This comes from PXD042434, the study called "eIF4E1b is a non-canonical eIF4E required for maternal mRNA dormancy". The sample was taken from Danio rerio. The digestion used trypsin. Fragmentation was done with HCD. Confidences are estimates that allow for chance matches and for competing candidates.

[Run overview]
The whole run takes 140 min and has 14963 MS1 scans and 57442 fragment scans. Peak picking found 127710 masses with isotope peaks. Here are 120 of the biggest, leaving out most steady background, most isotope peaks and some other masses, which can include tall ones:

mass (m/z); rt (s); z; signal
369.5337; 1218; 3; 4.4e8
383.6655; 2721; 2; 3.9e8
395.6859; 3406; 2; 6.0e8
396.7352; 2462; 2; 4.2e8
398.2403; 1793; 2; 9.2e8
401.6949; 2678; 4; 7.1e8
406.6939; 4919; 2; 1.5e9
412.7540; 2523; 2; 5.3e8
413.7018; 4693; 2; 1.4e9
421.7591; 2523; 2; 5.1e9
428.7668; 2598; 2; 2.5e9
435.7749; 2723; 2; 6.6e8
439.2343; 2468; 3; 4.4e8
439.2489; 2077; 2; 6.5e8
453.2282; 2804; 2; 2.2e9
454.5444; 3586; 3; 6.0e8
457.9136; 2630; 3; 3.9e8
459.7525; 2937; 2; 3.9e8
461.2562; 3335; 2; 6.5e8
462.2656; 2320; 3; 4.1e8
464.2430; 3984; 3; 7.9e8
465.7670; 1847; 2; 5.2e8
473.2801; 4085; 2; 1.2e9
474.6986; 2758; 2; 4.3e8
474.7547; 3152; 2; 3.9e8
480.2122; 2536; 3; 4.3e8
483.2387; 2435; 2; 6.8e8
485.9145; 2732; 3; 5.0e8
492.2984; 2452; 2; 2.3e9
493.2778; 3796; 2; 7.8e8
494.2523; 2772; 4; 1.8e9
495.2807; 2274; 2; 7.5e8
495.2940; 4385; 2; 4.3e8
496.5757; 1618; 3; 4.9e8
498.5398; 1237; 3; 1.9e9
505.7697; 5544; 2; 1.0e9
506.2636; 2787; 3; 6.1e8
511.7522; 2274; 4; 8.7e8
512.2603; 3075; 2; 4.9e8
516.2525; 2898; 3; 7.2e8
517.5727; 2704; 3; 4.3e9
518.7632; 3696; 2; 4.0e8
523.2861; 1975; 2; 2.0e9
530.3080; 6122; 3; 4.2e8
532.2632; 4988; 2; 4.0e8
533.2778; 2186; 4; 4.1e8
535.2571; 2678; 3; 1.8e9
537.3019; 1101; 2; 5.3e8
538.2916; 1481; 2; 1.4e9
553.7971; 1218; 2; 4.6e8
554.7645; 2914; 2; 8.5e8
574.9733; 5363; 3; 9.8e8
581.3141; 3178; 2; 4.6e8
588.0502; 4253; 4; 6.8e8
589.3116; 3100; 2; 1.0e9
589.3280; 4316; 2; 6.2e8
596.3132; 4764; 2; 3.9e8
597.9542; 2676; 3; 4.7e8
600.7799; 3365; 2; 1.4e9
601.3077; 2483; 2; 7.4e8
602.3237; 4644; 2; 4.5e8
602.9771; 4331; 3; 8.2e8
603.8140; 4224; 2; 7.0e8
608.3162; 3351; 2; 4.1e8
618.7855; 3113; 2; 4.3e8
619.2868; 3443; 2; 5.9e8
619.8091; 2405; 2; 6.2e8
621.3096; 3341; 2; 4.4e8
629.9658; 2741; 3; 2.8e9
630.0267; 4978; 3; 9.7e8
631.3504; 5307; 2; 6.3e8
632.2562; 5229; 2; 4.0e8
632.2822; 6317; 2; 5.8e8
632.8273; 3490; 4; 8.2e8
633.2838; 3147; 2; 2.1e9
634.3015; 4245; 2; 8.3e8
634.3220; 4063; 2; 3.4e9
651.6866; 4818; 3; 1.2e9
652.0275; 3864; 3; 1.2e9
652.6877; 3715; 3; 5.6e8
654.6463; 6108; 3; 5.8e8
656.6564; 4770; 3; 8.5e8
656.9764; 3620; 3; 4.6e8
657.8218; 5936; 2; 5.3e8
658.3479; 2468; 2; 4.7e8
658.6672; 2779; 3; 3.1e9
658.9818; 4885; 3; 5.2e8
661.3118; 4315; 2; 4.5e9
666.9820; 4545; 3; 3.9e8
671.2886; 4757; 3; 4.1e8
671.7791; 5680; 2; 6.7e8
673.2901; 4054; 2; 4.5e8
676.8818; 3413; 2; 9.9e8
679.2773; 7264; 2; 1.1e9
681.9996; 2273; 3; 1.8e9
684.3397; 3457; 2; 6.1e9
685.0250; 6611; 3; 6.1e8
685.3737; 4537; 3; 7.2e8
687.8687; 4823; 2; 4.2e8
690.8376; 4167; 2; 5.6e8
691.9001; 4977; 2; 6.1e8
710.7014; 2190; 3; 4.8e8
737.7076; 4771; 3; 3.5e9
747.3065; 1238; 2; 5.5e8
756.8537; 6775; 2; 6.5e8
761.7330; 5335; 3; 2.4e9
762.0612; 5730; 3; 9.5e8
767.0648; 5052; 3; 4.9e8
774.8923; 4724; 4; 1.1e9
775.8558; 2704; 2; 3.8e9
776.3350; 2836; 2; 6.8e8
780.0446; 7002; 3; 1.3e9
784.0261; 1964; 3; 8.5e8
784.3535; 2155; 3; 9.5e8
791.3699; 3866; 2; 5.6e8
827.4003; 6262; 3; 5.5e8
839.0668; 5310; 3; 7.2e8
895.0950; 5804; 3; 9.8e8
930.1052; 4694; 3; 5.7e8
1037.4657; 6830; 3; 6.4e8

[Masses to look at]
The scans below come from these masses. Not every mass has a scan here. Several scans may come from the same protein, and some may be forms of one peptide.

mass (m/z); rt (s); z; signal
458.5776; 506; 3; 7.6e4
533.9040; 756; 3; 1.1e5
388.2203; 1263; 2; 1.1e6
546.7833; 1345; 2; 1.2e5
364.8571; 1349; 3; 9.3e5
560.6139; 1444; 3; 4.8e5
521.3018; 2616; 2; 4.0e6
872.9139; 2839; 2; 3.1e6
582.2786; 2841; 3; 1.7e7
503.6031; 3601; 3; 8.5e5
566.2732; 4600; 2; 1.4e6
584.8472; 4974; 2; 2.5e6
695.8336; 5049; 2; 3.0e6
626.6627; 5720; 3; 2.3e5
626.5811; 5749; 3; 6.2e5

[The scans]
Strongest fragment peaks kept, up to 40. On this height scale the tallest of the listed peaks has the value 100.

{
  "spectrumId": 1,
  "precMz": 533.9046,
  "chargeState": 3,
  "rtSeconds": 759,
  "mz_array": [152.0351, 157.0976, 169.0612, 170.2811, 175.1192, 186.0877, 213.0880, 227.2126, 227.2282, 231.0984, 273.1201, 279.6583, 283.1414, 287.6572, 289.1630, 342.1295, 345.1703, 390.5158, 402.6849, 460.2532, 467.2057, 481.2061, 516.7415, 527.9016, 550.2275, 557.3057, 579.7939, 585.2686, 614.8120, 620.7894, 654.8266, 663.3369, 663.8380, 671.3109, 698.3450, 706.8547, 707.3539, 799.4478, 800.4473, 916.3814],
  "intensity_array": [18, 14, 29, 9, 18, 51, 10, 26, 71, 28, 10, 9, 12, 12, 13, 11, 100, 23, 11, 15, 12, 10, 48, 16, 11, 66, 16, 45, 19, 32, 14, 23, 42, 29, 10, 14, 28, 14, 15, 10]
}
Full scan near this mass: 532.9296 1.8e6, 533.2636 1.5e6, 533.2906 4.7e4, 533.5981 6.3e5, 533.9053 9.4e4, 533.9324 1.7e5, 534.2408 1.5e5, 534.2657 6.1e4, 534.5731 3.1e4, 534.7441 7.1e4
Assignment: EETAHVEDDRENR (confidence 0.99)
From: RNA-binding motif protein 27 (rbm27, F8W2E8)
What each peak is: y_1 (175.1192), y_2 (289.1630), y_4++ (287.6572), y_5++ (345.1703), y_6++ (402.6849), y_7++ (467.2057), y_8++ (516.7415), y_9++ (585.2686), y_10++ (620.7894), y_11++ (671.3109), y_7-NH3 (916.3814), b_3-H2O (342.1295), b_5-H2O (550.2275), a_2 (231.0984), precursor-H2O+++ (527.9016), internal HVED (481.2061)
Likely also present: GQSPANNENKPPTSR [z=3] - b_2 (186.0877), b_3 (273.1201), y_4 (460.2532), y_5 (557.3057), y_7 (799.4478)

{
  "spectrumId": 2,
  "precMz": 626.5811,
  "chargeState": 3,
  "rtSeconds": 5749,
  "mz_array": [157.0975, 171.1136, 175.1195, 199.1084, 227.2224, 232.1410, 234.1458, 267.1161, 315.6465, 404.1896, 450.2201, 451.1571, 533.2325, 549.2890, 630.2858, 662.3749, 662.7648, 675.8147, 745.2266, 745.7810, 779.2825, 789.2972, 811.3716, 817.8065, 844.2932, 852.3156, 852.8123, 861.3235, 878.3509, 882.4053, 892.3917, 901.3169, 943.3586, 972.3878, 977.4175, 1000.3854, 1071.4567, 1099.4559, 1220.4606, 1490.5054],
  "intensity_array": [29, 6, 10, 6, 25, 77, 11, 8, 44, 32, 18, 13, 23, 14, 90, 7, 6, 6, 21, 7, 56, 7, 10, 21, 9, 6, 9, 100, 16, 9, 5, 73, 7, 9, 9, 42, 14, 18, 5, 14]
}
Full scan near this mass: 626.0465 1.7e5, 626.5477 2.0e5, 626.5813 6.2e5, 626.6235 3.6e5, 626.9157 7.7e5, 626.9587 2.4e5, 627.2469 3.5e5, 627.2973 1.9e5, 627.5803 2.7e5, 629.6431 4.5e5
Assignment: none found

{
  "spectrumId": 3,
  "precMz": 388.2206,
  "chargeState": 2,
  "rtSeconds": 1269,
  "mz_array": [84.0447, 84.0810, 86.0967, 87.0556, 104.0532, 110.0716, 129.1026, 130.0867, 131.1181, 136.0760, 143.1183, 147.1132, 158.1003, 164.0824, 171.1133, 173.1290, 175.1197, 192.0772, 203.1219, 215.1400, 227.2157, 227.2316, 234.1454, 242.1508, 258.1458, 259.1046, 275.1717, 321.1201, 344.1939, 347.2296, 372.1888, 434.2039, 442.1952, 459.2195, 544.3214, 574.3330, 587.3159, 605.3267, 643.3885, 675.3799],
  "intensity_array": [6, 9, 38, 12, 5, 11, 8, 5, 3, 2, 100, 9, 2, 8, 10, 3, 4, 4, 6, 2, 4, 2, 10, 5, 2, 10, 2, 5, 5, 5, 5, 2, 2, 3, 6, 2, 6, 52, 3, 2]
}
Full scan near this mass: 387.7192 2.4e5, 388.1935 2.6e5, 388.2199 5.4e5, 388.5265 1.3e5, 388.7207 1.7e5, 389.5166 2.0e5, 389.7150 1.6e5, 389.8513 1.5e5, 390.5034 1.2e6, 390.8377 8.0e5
Assignment: GIGSNLSK (confidence 0.95)
From: NADH dehydrogenase [ubiquinone] 1 alpha subcomplex subunit 2 (ndufa2, Q4VBI5)
What each peak is: y_1 (147.1132), y_2 (234.1454), y_3 (347.2296), y_6 (605.3267), b_2 (171.1133), y_1-H2O (129.1026), y_1-NH3 (130.0867), y_6-H2O (587.3159), a_2 (143.1183), internal IGS (258.1458), internal GSN (259.1046), internal IGSN (372.1888), Imm-K-NH3 (84.0810), Imm-L/I (86.0967), Imm-N (87.0556)

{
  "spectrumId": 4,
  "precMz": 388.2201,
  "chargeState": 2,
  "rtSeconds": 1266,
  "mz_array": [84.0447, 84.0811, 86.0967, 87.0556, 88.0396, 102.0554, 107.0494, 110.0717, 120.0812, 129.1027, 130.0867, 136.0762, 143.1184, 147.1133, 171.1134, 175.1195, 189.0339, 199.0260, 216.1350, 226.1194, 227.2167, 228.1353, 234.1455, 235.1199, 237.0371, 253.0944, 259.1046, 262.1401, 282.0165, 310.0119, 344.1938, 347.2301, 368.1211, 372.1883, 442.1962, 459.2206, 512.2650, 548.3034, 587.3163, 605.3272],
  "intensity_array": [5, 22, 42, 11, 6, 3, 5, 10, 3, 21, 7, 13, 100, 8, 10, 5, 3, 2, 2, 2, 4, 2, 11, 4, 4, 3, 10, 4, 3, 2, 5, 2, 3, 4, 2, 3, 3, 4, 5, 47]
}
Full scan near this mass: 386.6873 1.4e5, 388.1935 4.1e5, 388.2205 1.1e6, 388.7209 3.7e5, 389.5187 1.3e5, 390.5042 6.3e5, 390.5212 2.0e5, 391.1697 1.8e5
The same precursor as scan 3 and at about the same time. Recurring here: that scan's b_2, y_1, y_2, y_3 and y_6.
Assignment: GIGSNLSK (confidence 0.99)
From: NADH dehydrogenase [ubiquinone] 1 alpha subcomplex subunit 2 (ndufa2, Q4VBI5)
What each peak is: y_1 (147.1133), y_2 (234.1455), y_3 (347.2301), y_5 (548.3034), y_6 (605.3272), b_2 (171.1134), b_3 (228.1353), y_1-H2O (129.1027), y_1-NH3 (130.0867), y_2-H2O (216.1350), y_6-H2O (587.3163), a_2 (143.1184), internal GSN (259.1046), internal IGSN (372.1883), Imm-K-NH3 (84.0811), Imm-L/I (86.0967), Imm-N (87.0556)

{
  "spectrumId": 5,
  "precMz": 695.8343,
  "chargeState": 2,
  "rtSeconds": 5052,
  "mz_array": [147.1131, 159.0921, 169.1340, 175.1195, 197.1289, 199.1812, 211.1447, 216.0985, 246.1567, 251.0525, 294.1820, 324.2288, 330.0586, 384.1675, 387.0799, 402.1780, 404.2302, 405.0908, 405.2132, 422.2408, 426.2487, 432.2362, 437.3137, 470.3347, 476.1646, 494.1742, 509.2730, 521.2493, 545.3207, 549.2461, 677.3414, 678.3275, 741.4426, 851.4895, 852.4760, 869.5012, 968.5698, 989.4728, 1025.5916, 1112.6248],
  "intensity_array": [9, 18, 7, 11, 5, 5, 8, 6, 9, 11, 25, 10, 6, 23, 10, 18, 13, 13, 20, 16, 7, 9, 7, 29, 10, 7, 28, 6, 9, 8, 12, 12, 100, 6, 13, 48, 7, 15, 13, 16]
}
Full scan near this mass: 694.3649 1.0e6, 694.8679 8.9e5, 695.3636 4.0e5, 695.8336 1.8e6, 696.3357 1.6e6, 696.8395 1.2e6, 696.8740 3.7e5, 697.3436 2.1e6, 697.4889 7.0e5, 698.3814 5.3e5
Assignment: EC[+45.9877]SGVQPVLWAR (confidence 0.90)
From: NADH dehydrogenase [ubiquinone] 1 alpha subcomplex subunit 2 (ndufa2, Q4VBI5)
What each peak is: y_1 (175.1195), y_2 (246.1567), y_3 (432.2362), y_4 (545.3207), y_6 (741.4426), y_7 (869.5012), y_8 (968.5698), y_9 (1025.5916), y_10 (1112.6248), y_7-NH3 (852.4760), b_4-H2O (405.0908), a_2 (251.0525), internal PV-CO (169.1340), internal PV (197.1289), Imm-W (159.0921)

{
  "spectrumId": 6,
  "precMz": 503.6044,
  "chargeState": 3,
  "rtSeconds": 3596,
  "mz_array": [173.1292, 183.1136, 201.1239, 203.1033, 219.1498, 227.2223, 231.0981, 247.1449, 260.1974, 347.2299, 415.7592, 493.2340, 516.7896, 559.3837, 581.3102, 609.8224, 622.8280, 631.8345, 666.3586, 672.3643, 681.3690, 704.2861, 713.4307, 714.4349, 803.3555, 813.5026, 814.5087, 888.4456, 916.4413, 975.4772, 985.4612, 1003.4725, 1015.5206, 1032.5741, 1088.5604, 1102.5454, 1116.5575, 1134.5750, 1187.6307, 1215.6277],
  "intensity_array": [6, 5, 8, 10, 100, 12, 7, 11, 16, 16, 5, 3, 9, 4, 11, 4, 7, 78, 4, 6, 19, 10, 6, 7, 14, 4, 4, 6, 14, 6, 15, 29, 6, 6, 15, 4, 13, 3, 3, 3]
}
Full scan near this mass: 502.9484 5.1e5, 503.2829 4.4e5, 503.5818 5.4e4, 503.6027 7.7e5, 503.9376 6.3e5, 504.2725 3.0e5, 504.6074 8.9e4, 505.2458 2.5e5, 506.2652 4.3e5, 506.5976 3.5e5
Assignment: FVTESDRDVLSLK (confidence 0.99)
From: Heat shock 70 kDa protein 4 (hspa4b, Q7ZUM5)
What each peak is: y_2 (260.1974), y_3 (347.2299), y_5 (559.3837), y_7++ (415.7592), y_9 (1032.5741), y_9++ (516.7896), y_10++ (581.3102), y_11++ (631.8345), y_12++ (681.3690), b_2 (247.1449), y_11-H2O++ (622.8280), y_12-H2O++ (672.3643), a_2 (219.1498), internal VT-CO (173.1292), internal VT-H2O (183.1136), internal VT (201.1239), internal TE-CO (203.1033), internal TE (231.0981)

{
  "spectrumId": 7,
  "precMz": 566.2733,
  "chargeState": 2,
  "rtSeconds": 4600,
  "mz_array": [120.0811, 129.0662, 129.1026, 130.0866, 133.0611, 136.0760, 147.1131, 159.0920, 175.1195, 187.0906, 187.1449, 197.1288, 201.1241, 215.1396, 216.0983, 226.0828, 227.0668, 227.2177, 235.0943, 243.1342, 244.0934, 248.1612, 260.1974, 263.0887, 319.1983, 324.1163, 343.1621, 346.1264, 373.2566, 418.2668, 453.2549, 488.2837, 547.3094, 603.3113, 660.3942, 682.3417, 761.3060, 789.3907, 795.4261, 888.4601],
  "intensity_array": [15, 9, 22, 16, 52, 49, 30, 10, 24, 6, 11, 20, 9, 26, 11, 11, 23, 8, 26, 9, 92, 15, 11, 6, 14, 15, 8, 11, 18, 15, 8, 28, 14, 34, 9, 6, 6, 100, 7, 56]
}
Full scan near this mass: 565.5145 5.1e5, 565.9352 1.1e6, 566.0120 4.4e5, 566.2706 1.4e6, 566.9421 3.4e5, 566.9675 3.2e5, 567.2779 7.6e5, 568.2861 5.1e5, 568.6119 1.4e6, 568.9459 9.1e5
Assignment: DQVWDDVVR (confidence 0.90)
From: U3 small nucleolar ribonucleoprotein protein MPP10 isoform X1 (mphosph10, A0AC58FXL5)
What each peak is: y_1 (175.1195), y_3 (373.2566), y_4 (488.2837), y_5 (603.3113), y_6 (789.3907), y_7 (888.4601), b_2 (244.0934), b_3 (343.1621), b_2-H2O (226.0828), b_2-NH3 (227.0668), a_2 (216.0983), Imm-W (159.0920)

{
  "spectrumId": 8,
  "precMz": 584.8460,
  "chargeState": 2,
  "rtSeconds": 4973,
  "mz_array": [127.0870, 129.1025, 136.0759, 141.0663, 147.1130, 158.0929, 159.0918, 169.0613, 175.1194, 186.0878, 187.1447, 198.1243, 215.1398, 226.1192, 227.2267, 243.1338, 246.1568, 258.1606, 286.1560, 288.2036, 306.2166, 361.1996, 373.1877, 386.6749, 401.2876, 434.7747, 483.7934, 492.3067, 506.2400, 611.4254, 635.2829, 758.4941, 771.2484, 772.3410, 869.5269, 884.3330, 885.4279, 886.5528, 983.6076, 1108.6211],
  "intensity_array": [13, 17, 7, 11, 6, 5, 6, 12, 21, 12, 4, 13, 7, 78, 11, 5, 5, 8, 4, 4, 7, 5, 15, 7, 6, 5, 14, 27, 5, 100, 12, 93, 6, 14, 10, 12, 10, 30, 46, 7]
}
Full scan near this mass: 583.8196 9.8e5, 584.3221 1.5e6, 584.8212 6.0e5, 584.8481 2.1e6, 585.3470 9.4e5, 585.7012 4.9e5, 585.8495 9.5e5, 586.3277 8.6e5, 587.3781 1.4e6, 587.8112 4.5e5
Assignment: ANPQFPILIR (confidence 0.99)
From: NADH dehydrogenase [ubiquinone] 1 alpha subcomplex subunit 2 (ndufa2, Q4VBI5)
What each peak is: y_1 (175.1194), y_2 (288.2036), y_3 (401.2876), y_5 (611.4254), y_5++ (306.2166), y_6 (758.4941), y_7 (886.5528), y_8 (983.6076), y_8++ (492.3067), b_2 (186.0878), y_7-NH3 (869.5269), y_8-NH3++ (483.7934), b_2-NH3 (169.0613), a_2 (158.0929), internal PQ-CO (198.1243), internal PQ (226.1192), internal PQF (373.1877)
Likely also present: KQELEEILHEMEAR [z=3] - y_2 (246.1568), y_4 (506.2400), y_5 (635.2829), y_6 (772.3410), y_7 (885.4279)

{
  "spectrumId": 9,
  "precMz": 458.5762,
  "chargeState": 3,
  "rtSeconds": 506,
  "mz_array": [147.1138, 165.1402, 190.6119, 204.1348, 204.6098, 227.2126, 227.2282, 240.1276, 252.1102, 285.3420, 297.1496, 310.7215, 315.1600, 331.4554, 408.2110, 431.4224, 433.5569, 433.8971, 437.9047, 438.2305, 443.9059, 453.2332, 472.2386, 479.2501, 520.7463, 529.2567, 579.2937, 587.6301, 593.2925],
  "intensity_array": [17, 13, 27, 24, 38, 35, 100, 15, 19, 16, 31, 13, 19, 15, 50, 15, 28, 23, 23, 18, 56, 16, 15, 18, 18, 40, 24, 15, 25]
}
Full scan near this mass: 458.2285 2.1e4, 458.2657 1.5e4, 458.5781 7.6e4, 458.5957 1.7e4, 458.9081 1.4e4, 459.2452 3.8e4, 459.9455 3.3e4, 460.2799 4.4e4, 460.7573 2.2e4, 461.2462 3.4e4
Assignment: RNHANVNHNIGK (confidence 0.99)
From: Uncharacterized protein znf106b (znf106b, A0A8M1RTB6)
What each peak is: y_1 (147.1138), y_2 (204.1348), b_3 (408.2110), b_3++ (204.6098), b_4 (479.2501), b_4++ (240.1276), b_5 (593.2925), b_5++ (297.1496), b_8++ (472.2386), b_9++ (529.2567), b_9-NH3++ (520.7463)

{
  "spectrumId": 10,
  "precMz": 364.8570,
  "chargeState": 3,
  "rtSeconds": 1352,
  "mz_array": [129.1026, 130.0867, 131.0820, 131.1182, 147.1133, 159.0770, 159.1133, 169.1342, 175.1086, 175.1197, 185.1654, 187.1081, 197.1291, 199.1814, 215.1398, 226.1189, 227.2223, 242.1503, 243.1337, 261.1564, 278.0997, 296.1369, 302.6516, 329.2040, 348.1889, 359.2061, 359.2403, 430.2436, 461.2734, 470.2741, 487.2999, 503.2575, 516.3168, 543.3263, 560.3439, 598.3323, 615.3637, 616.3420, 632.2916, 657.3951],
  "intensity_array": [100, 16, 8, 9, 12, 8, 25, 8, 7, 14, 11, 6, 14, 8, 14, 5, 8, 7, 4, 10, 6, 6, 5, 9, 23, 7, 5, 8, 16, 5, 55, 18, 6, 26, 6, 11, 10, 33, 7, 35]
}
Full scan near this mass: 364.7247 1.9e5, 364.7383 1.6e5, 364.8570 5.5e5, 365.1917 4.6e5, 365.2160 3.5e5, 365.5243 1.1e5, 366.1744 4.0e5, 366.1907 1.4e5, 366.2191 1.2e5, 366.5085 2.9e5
Assignment: TGC[+45.9877]KPVISNK (confidence 0.90)
From: Zona pellucida sperm-binding protein 1-like (LOC141379053, A0AC58I0F4)
What each peak is: y_1 (147.1133), y_2 (261.1564), y_2++ (131.0820), y_3 (348.1889), y_4 (461.2734), y_5 (560.3439), y_6 (657.3951), y_6++ (329.2040), b_2 (159.0770), b_6 (632.2916), y_1-H2O (129.1026), y_1-NH3 (130.0867)

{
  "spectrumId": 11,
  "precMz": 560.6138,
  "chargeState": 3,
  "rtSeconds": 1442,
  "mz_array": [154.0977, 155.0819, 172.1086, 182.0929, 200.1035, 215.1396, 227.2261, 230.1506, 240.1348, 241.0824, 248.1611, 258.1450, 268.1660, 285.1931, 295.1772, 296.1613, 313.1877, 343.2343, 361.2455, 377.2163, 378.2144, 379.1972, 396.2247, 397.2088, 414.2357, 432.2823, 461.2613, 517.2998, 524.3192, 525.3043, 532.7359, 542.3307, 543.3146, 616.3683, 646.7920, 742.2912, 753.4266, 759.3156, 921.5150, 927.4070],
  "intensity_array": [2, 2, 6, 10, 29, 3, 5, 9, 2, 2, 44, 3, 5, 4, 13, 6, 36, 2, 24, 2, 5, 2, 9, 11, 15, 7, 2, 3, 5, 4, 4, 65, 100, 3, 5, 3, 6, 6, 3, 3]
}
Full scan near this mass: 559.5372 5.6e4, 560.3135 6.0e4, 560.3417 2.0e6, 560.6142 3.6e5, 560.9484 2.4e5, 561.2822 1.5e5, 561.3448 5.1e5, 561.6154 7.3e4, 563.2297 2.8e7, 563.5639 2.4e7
Assignment: KEEEENPAHVEIQK (confidence 0.90)
From: U3 small nucleolar ribonucleoprotein protein MPP10 isoform X1 (mphosph10, A0AC58FXL5)
What each peak is: y_4 (517.2998), y_5 (616.3683), y_6 (753.4266), y_6++ (377.2163), y_8 (921.5150), y_8++ (461.2613), b_2 (258.1450), b_6 (759.3156), b_8 (927.4070), b_9++ (532.7359), b_11++ (646.7920), b_2-H2O (240.1348), b_6-NH3 (742.2912), a_2 (230.1506)

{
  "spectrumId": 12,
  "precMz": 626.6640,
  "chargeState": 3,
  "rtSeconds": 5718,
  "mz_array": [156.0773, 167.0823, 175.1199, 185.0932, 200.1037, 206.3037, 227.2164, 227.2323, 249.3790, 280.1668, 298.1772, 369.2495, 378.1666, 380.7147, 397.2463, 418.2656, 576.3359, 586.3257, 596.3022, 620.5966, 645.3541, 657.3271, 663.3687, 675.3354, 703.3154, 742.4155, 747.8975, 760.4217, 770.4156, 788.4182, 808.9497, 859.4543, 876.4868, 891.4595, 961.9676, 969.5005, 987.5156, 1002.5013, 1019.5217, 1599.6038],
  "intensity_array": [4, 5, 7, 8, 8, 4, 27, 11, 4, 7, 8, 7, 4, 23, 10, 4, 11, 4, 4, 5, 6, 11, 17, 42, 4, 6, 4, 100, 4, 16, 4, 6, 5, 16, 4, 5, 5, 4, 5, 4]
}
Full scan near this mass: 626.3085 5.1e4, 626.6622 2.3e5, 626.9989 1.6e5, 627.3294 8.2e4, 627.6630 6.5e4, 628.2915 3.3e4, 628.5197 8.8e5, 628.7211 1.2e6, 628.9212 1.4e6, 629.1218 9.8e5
Assignment: PSLVYDLAQMPSGTTGLK (confidence 0.99)
From: Heat shock 70 kDa protein 4 (hspa4b, Q7ZUM5)
What each peak is: y_4 (418.2656), y_6 (576.3359), y_7 (663.3687), y_8 (760.4217), y_8++ (380.7147), y_9 (891.4595), y_10 (1019.5217), b_2 (185.0932), b_3 (298.1772), b_4 (397.2463), b_6 (675.3354), b_7 (788.4182), b_8 (859.4543), b_9 (987.5156), y_7-H2O (645.3541), y_8-H2O (742.4155), y_10-NH3 (1002.5013), b_2-H2O (167.0823), b_3-H2O (280.1668), b_6-H2O (657.3271), b_7-H2O (770.4156), b_9-H2O (969.5005), a_4 (369.2495), internal AQ (200.1037), internal VYD (378.1666)

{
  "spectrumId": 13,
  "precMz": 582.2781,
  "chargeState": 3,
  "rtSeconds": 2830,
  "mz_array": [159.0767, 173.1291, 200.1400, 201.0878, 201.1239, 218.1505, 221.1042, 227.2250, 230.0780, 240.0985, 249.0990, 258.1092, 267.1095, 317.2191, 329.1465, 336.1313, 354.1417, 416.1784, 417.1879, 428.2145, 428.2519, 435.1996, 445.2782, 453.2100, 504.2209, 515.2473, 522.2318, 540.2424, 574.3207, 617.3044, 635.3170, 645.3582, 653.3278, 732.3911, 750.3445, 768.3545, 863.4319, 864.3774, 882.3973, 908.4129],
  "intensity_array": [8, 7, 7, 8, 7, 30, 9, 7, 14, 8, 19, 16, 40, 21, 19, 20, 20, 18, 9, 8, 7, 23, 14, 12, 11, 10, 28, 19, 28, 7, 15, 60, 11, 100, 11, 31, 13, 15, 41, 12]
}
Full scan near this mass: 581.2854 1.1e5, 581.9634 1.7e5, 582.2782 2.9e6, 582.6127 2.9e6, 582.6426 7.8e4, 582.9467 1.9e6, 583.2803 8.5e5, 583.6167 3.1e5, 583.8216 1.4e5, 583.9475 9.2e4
Assignment: EHSVSLDNMSAEQVAK (confidence 0.99)
From: NADH dehydrogenase [ubiquinone] 1 alpha subcomplex subunit 2 (ndufa2, Q4VBI5)
What each peak is: y_2 (218.1505), y_3 (317.2191), y_4 (445.2782), y_5 (574.3207), y_6 (645.3582), y_7 (732.3911), y_8 (863.4319), b_2 (267.1095), b_3 (354.1417), b_4 (453.2100), b_5 (540.2424), b_6 (653.3278), b_7 (768.3545), b_8 (882.3973), y_2-H2O (200.1400), y_2-NH3 (201.1239), y_4-NH3 (428.2519), b_2-H2O (249.0990), b_3-H2O (336.1313), b_4-H2O (435.1996), b_5-H2O (522.2318), b_6-H2O (635.3170), b_7-H2O (750.3445), internal SA (159.0767), internal AE (201.0878), internal DN (230.0780), internal EQ-H2O (240.0985), internal EQ (258.1092), internal AEQ (329.1465), internal SAEQ (416.1784), internal AEQV (428.2145)

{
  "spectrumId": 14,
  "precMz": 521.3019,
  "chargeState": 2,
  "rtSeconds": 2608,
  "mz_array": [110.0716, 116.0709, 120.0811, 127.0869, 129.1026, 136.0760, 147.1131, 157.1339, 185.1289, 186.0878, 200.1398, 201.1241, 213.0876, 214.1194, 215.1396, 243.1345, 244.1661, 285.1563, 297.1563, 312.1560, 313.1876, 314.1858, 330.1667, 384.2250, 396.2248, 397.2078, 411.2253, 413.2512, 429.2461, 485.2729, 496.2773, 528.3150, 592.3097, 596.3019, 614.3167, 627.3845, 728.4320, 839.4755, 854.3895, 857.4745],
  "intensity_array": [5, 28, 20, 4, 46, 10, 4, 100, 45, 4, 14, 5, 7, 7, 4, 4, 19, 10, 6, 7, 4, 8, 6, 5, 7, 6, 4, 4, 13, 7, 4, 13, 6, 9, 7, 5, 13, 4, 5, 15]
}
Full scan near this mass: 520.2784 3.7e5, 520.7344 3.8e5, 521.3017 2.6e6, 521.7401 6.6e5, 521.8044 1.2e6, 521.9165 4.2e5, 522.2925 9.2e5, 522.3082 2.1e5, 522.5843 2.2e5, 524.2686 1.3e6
Assignment: ALETVVNAKP (confidence 0.99)
From: NADH dehydrogenase [ubiquinone] 1 alpha subcomplex subunit 2 (ndufa2, Q4VBI5)
What each peak is: y_1 (116.0709), y_2 (244.1661), y_4 (429.2461), y_5 (528.3150), y_6 (627.3845), y_7 (728.4320), y_8 (857.4745), b_2 (185.1289), b_4-H2O (397.2078), b_5-H2O (496.2773), a_2 (157.1339), internal NA (186.0878), internal AK (200.1398), internal TV (201.1241), internal VN (214.1194), internal LE-CO (215.1396), internal LE (243.1345), internal VNA (285.1563), internal ETV-H2O (312.1560), internal VVN (313.1876), internal NAK (314.1858), internal ETV (330.1667), internal VVNA (384.2250), internal VNAK (413.2512)

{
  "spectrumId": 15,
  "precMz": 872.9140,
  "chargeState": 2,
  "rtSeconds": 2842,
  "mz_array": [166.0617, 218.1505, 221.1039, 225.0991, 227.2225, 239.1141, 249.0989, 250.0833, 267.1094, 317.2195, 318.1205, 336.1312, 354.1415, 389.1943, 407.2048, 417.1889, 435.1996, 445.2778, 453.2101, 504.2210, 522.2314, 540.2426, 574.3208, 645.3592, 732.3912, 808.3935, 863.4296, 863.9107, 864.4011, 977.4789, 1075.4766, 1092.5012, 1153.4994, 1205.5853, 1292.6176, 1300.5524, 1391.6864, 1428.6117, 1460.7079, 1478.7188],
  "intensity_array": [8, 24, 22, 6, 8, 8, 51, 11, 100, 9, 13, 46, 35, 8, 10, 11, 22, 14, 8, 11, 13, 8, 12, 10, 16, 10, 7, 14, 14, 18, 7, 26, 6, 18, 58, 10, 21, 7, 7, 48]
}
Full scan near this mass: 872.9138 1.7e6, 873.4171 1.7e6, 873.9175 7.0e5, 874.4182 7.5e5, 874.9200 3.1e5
Same neutral mass as scan 13, at another charge and at about the same time. Recurring here: scan 13's b_5, y_2, y_3, y_4, y_5, y_6, y_7 and y_8.
Assignment: EHSVSLDNMSAEQVAK (confidence 0.99)
From: NADH dehydrogenase [ubiquinone] 1 alpha subcomplex subunit 2 (ndufa2, Q4VBI5)
What each peak is: y_2 (218.1505), y_3 (317.2195), y_4 (445.2778), y_5 (574.3208), y_6 (645.3592), y_7 (732.3912), y_8 (863.4296), y_9 (977.4789), y_10 (1092.5012), y_11 (1205.5853), y_12 (1292.6176), y_13 (1391.6864), y_14 (1478.7188), y_15++ (808.3935), b_2 (267.1094), b_3 (354.1415), b_4 (453.2101), b_5 (540.2426), b_12 (1300.5524), b_13 (1428.6117), y_10-NH3 (1075.4766), y_14-H2O (1460.7079), b_2-H2O (249.0989), b_3-H2O (336.1312), b_4-H2O (435.1996), b_5-H2O (522.2314), b_11-H2O (1153.4994), a_2 (239.1141), precursor-H2O++ (863.9107), precursor-NH3++ (864.4011), internal HS (225.0991)

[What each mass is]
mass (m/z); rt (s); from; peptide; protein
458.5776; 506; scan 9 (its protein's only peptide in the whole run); RNHANVNHNIGK; znf106b (rests on one peptide)
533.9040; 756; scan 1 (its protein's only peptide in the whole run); EETAHVEDDRENR; rbm27 (rests on one peptide)
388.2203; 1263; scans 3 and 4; GIGSNLSK; ndufa2
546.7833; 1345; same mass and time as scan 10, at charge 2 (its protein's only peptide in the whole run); TGC[+45.9877]KPVISNK; Zona pellucida sperm-binding protein 1-like (A0AC58I0F4) (rests on one peptide)
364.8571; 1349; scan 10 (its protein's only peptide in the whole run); TGC[+45.9877]KPVISNK; Zona pellucida sperm-binding protein 1-like (A0AC58I0F4) (rests on one peptide)
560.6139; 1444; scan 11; KEEEENPAHVEIQK; mphosph10
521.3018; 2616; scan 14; ALETVVNAKP; ndufa2
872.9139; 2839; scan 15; EHSVSLDNMSAEQVAK; ndufa2
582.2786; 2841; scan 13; EHSVSLDNMSAEQVAK; ndufa2
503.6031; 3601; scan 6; FVTESDRDVLSLK; hspa4b
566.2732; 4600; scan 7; DQVWDDVVR; mphosph10
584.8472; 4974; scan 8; ANPQFPILIR; ndufa2
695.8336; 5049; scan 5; EC[+45.9877]SGVQPVLWAR; ndufa2
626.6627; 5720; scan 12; PSLVYDLAQMPSGTTGLK; hspa4b
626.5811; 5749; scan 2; unknown; -

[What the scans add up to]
- Scans 3, 4, 5, 8, 13, 14 and 15: 5 peptides of NADH dehydrogenase [ubiquinone] 1 alpha subcomplex subunit 2 (ndufa2, Q4VBI5). These scans cover residues 9-16, 49-70 and 76-101 of its 101 residues.
- Scans 6 and 12: 2 peptides of Heat shock 70 kDa protein 4 (hspa4b, Q7ZUM5). These scans cover residues 85-102 and 641-653 of its 840 residues.
- Scans 7 and 11: 2 peptides of U3 small nucleolar ribonucleoprotein protein MPP10 isoform X1 (mphosph10, A0AC58FXL5). These scans cover residues 450-458 and 500-513 of its 700 residues.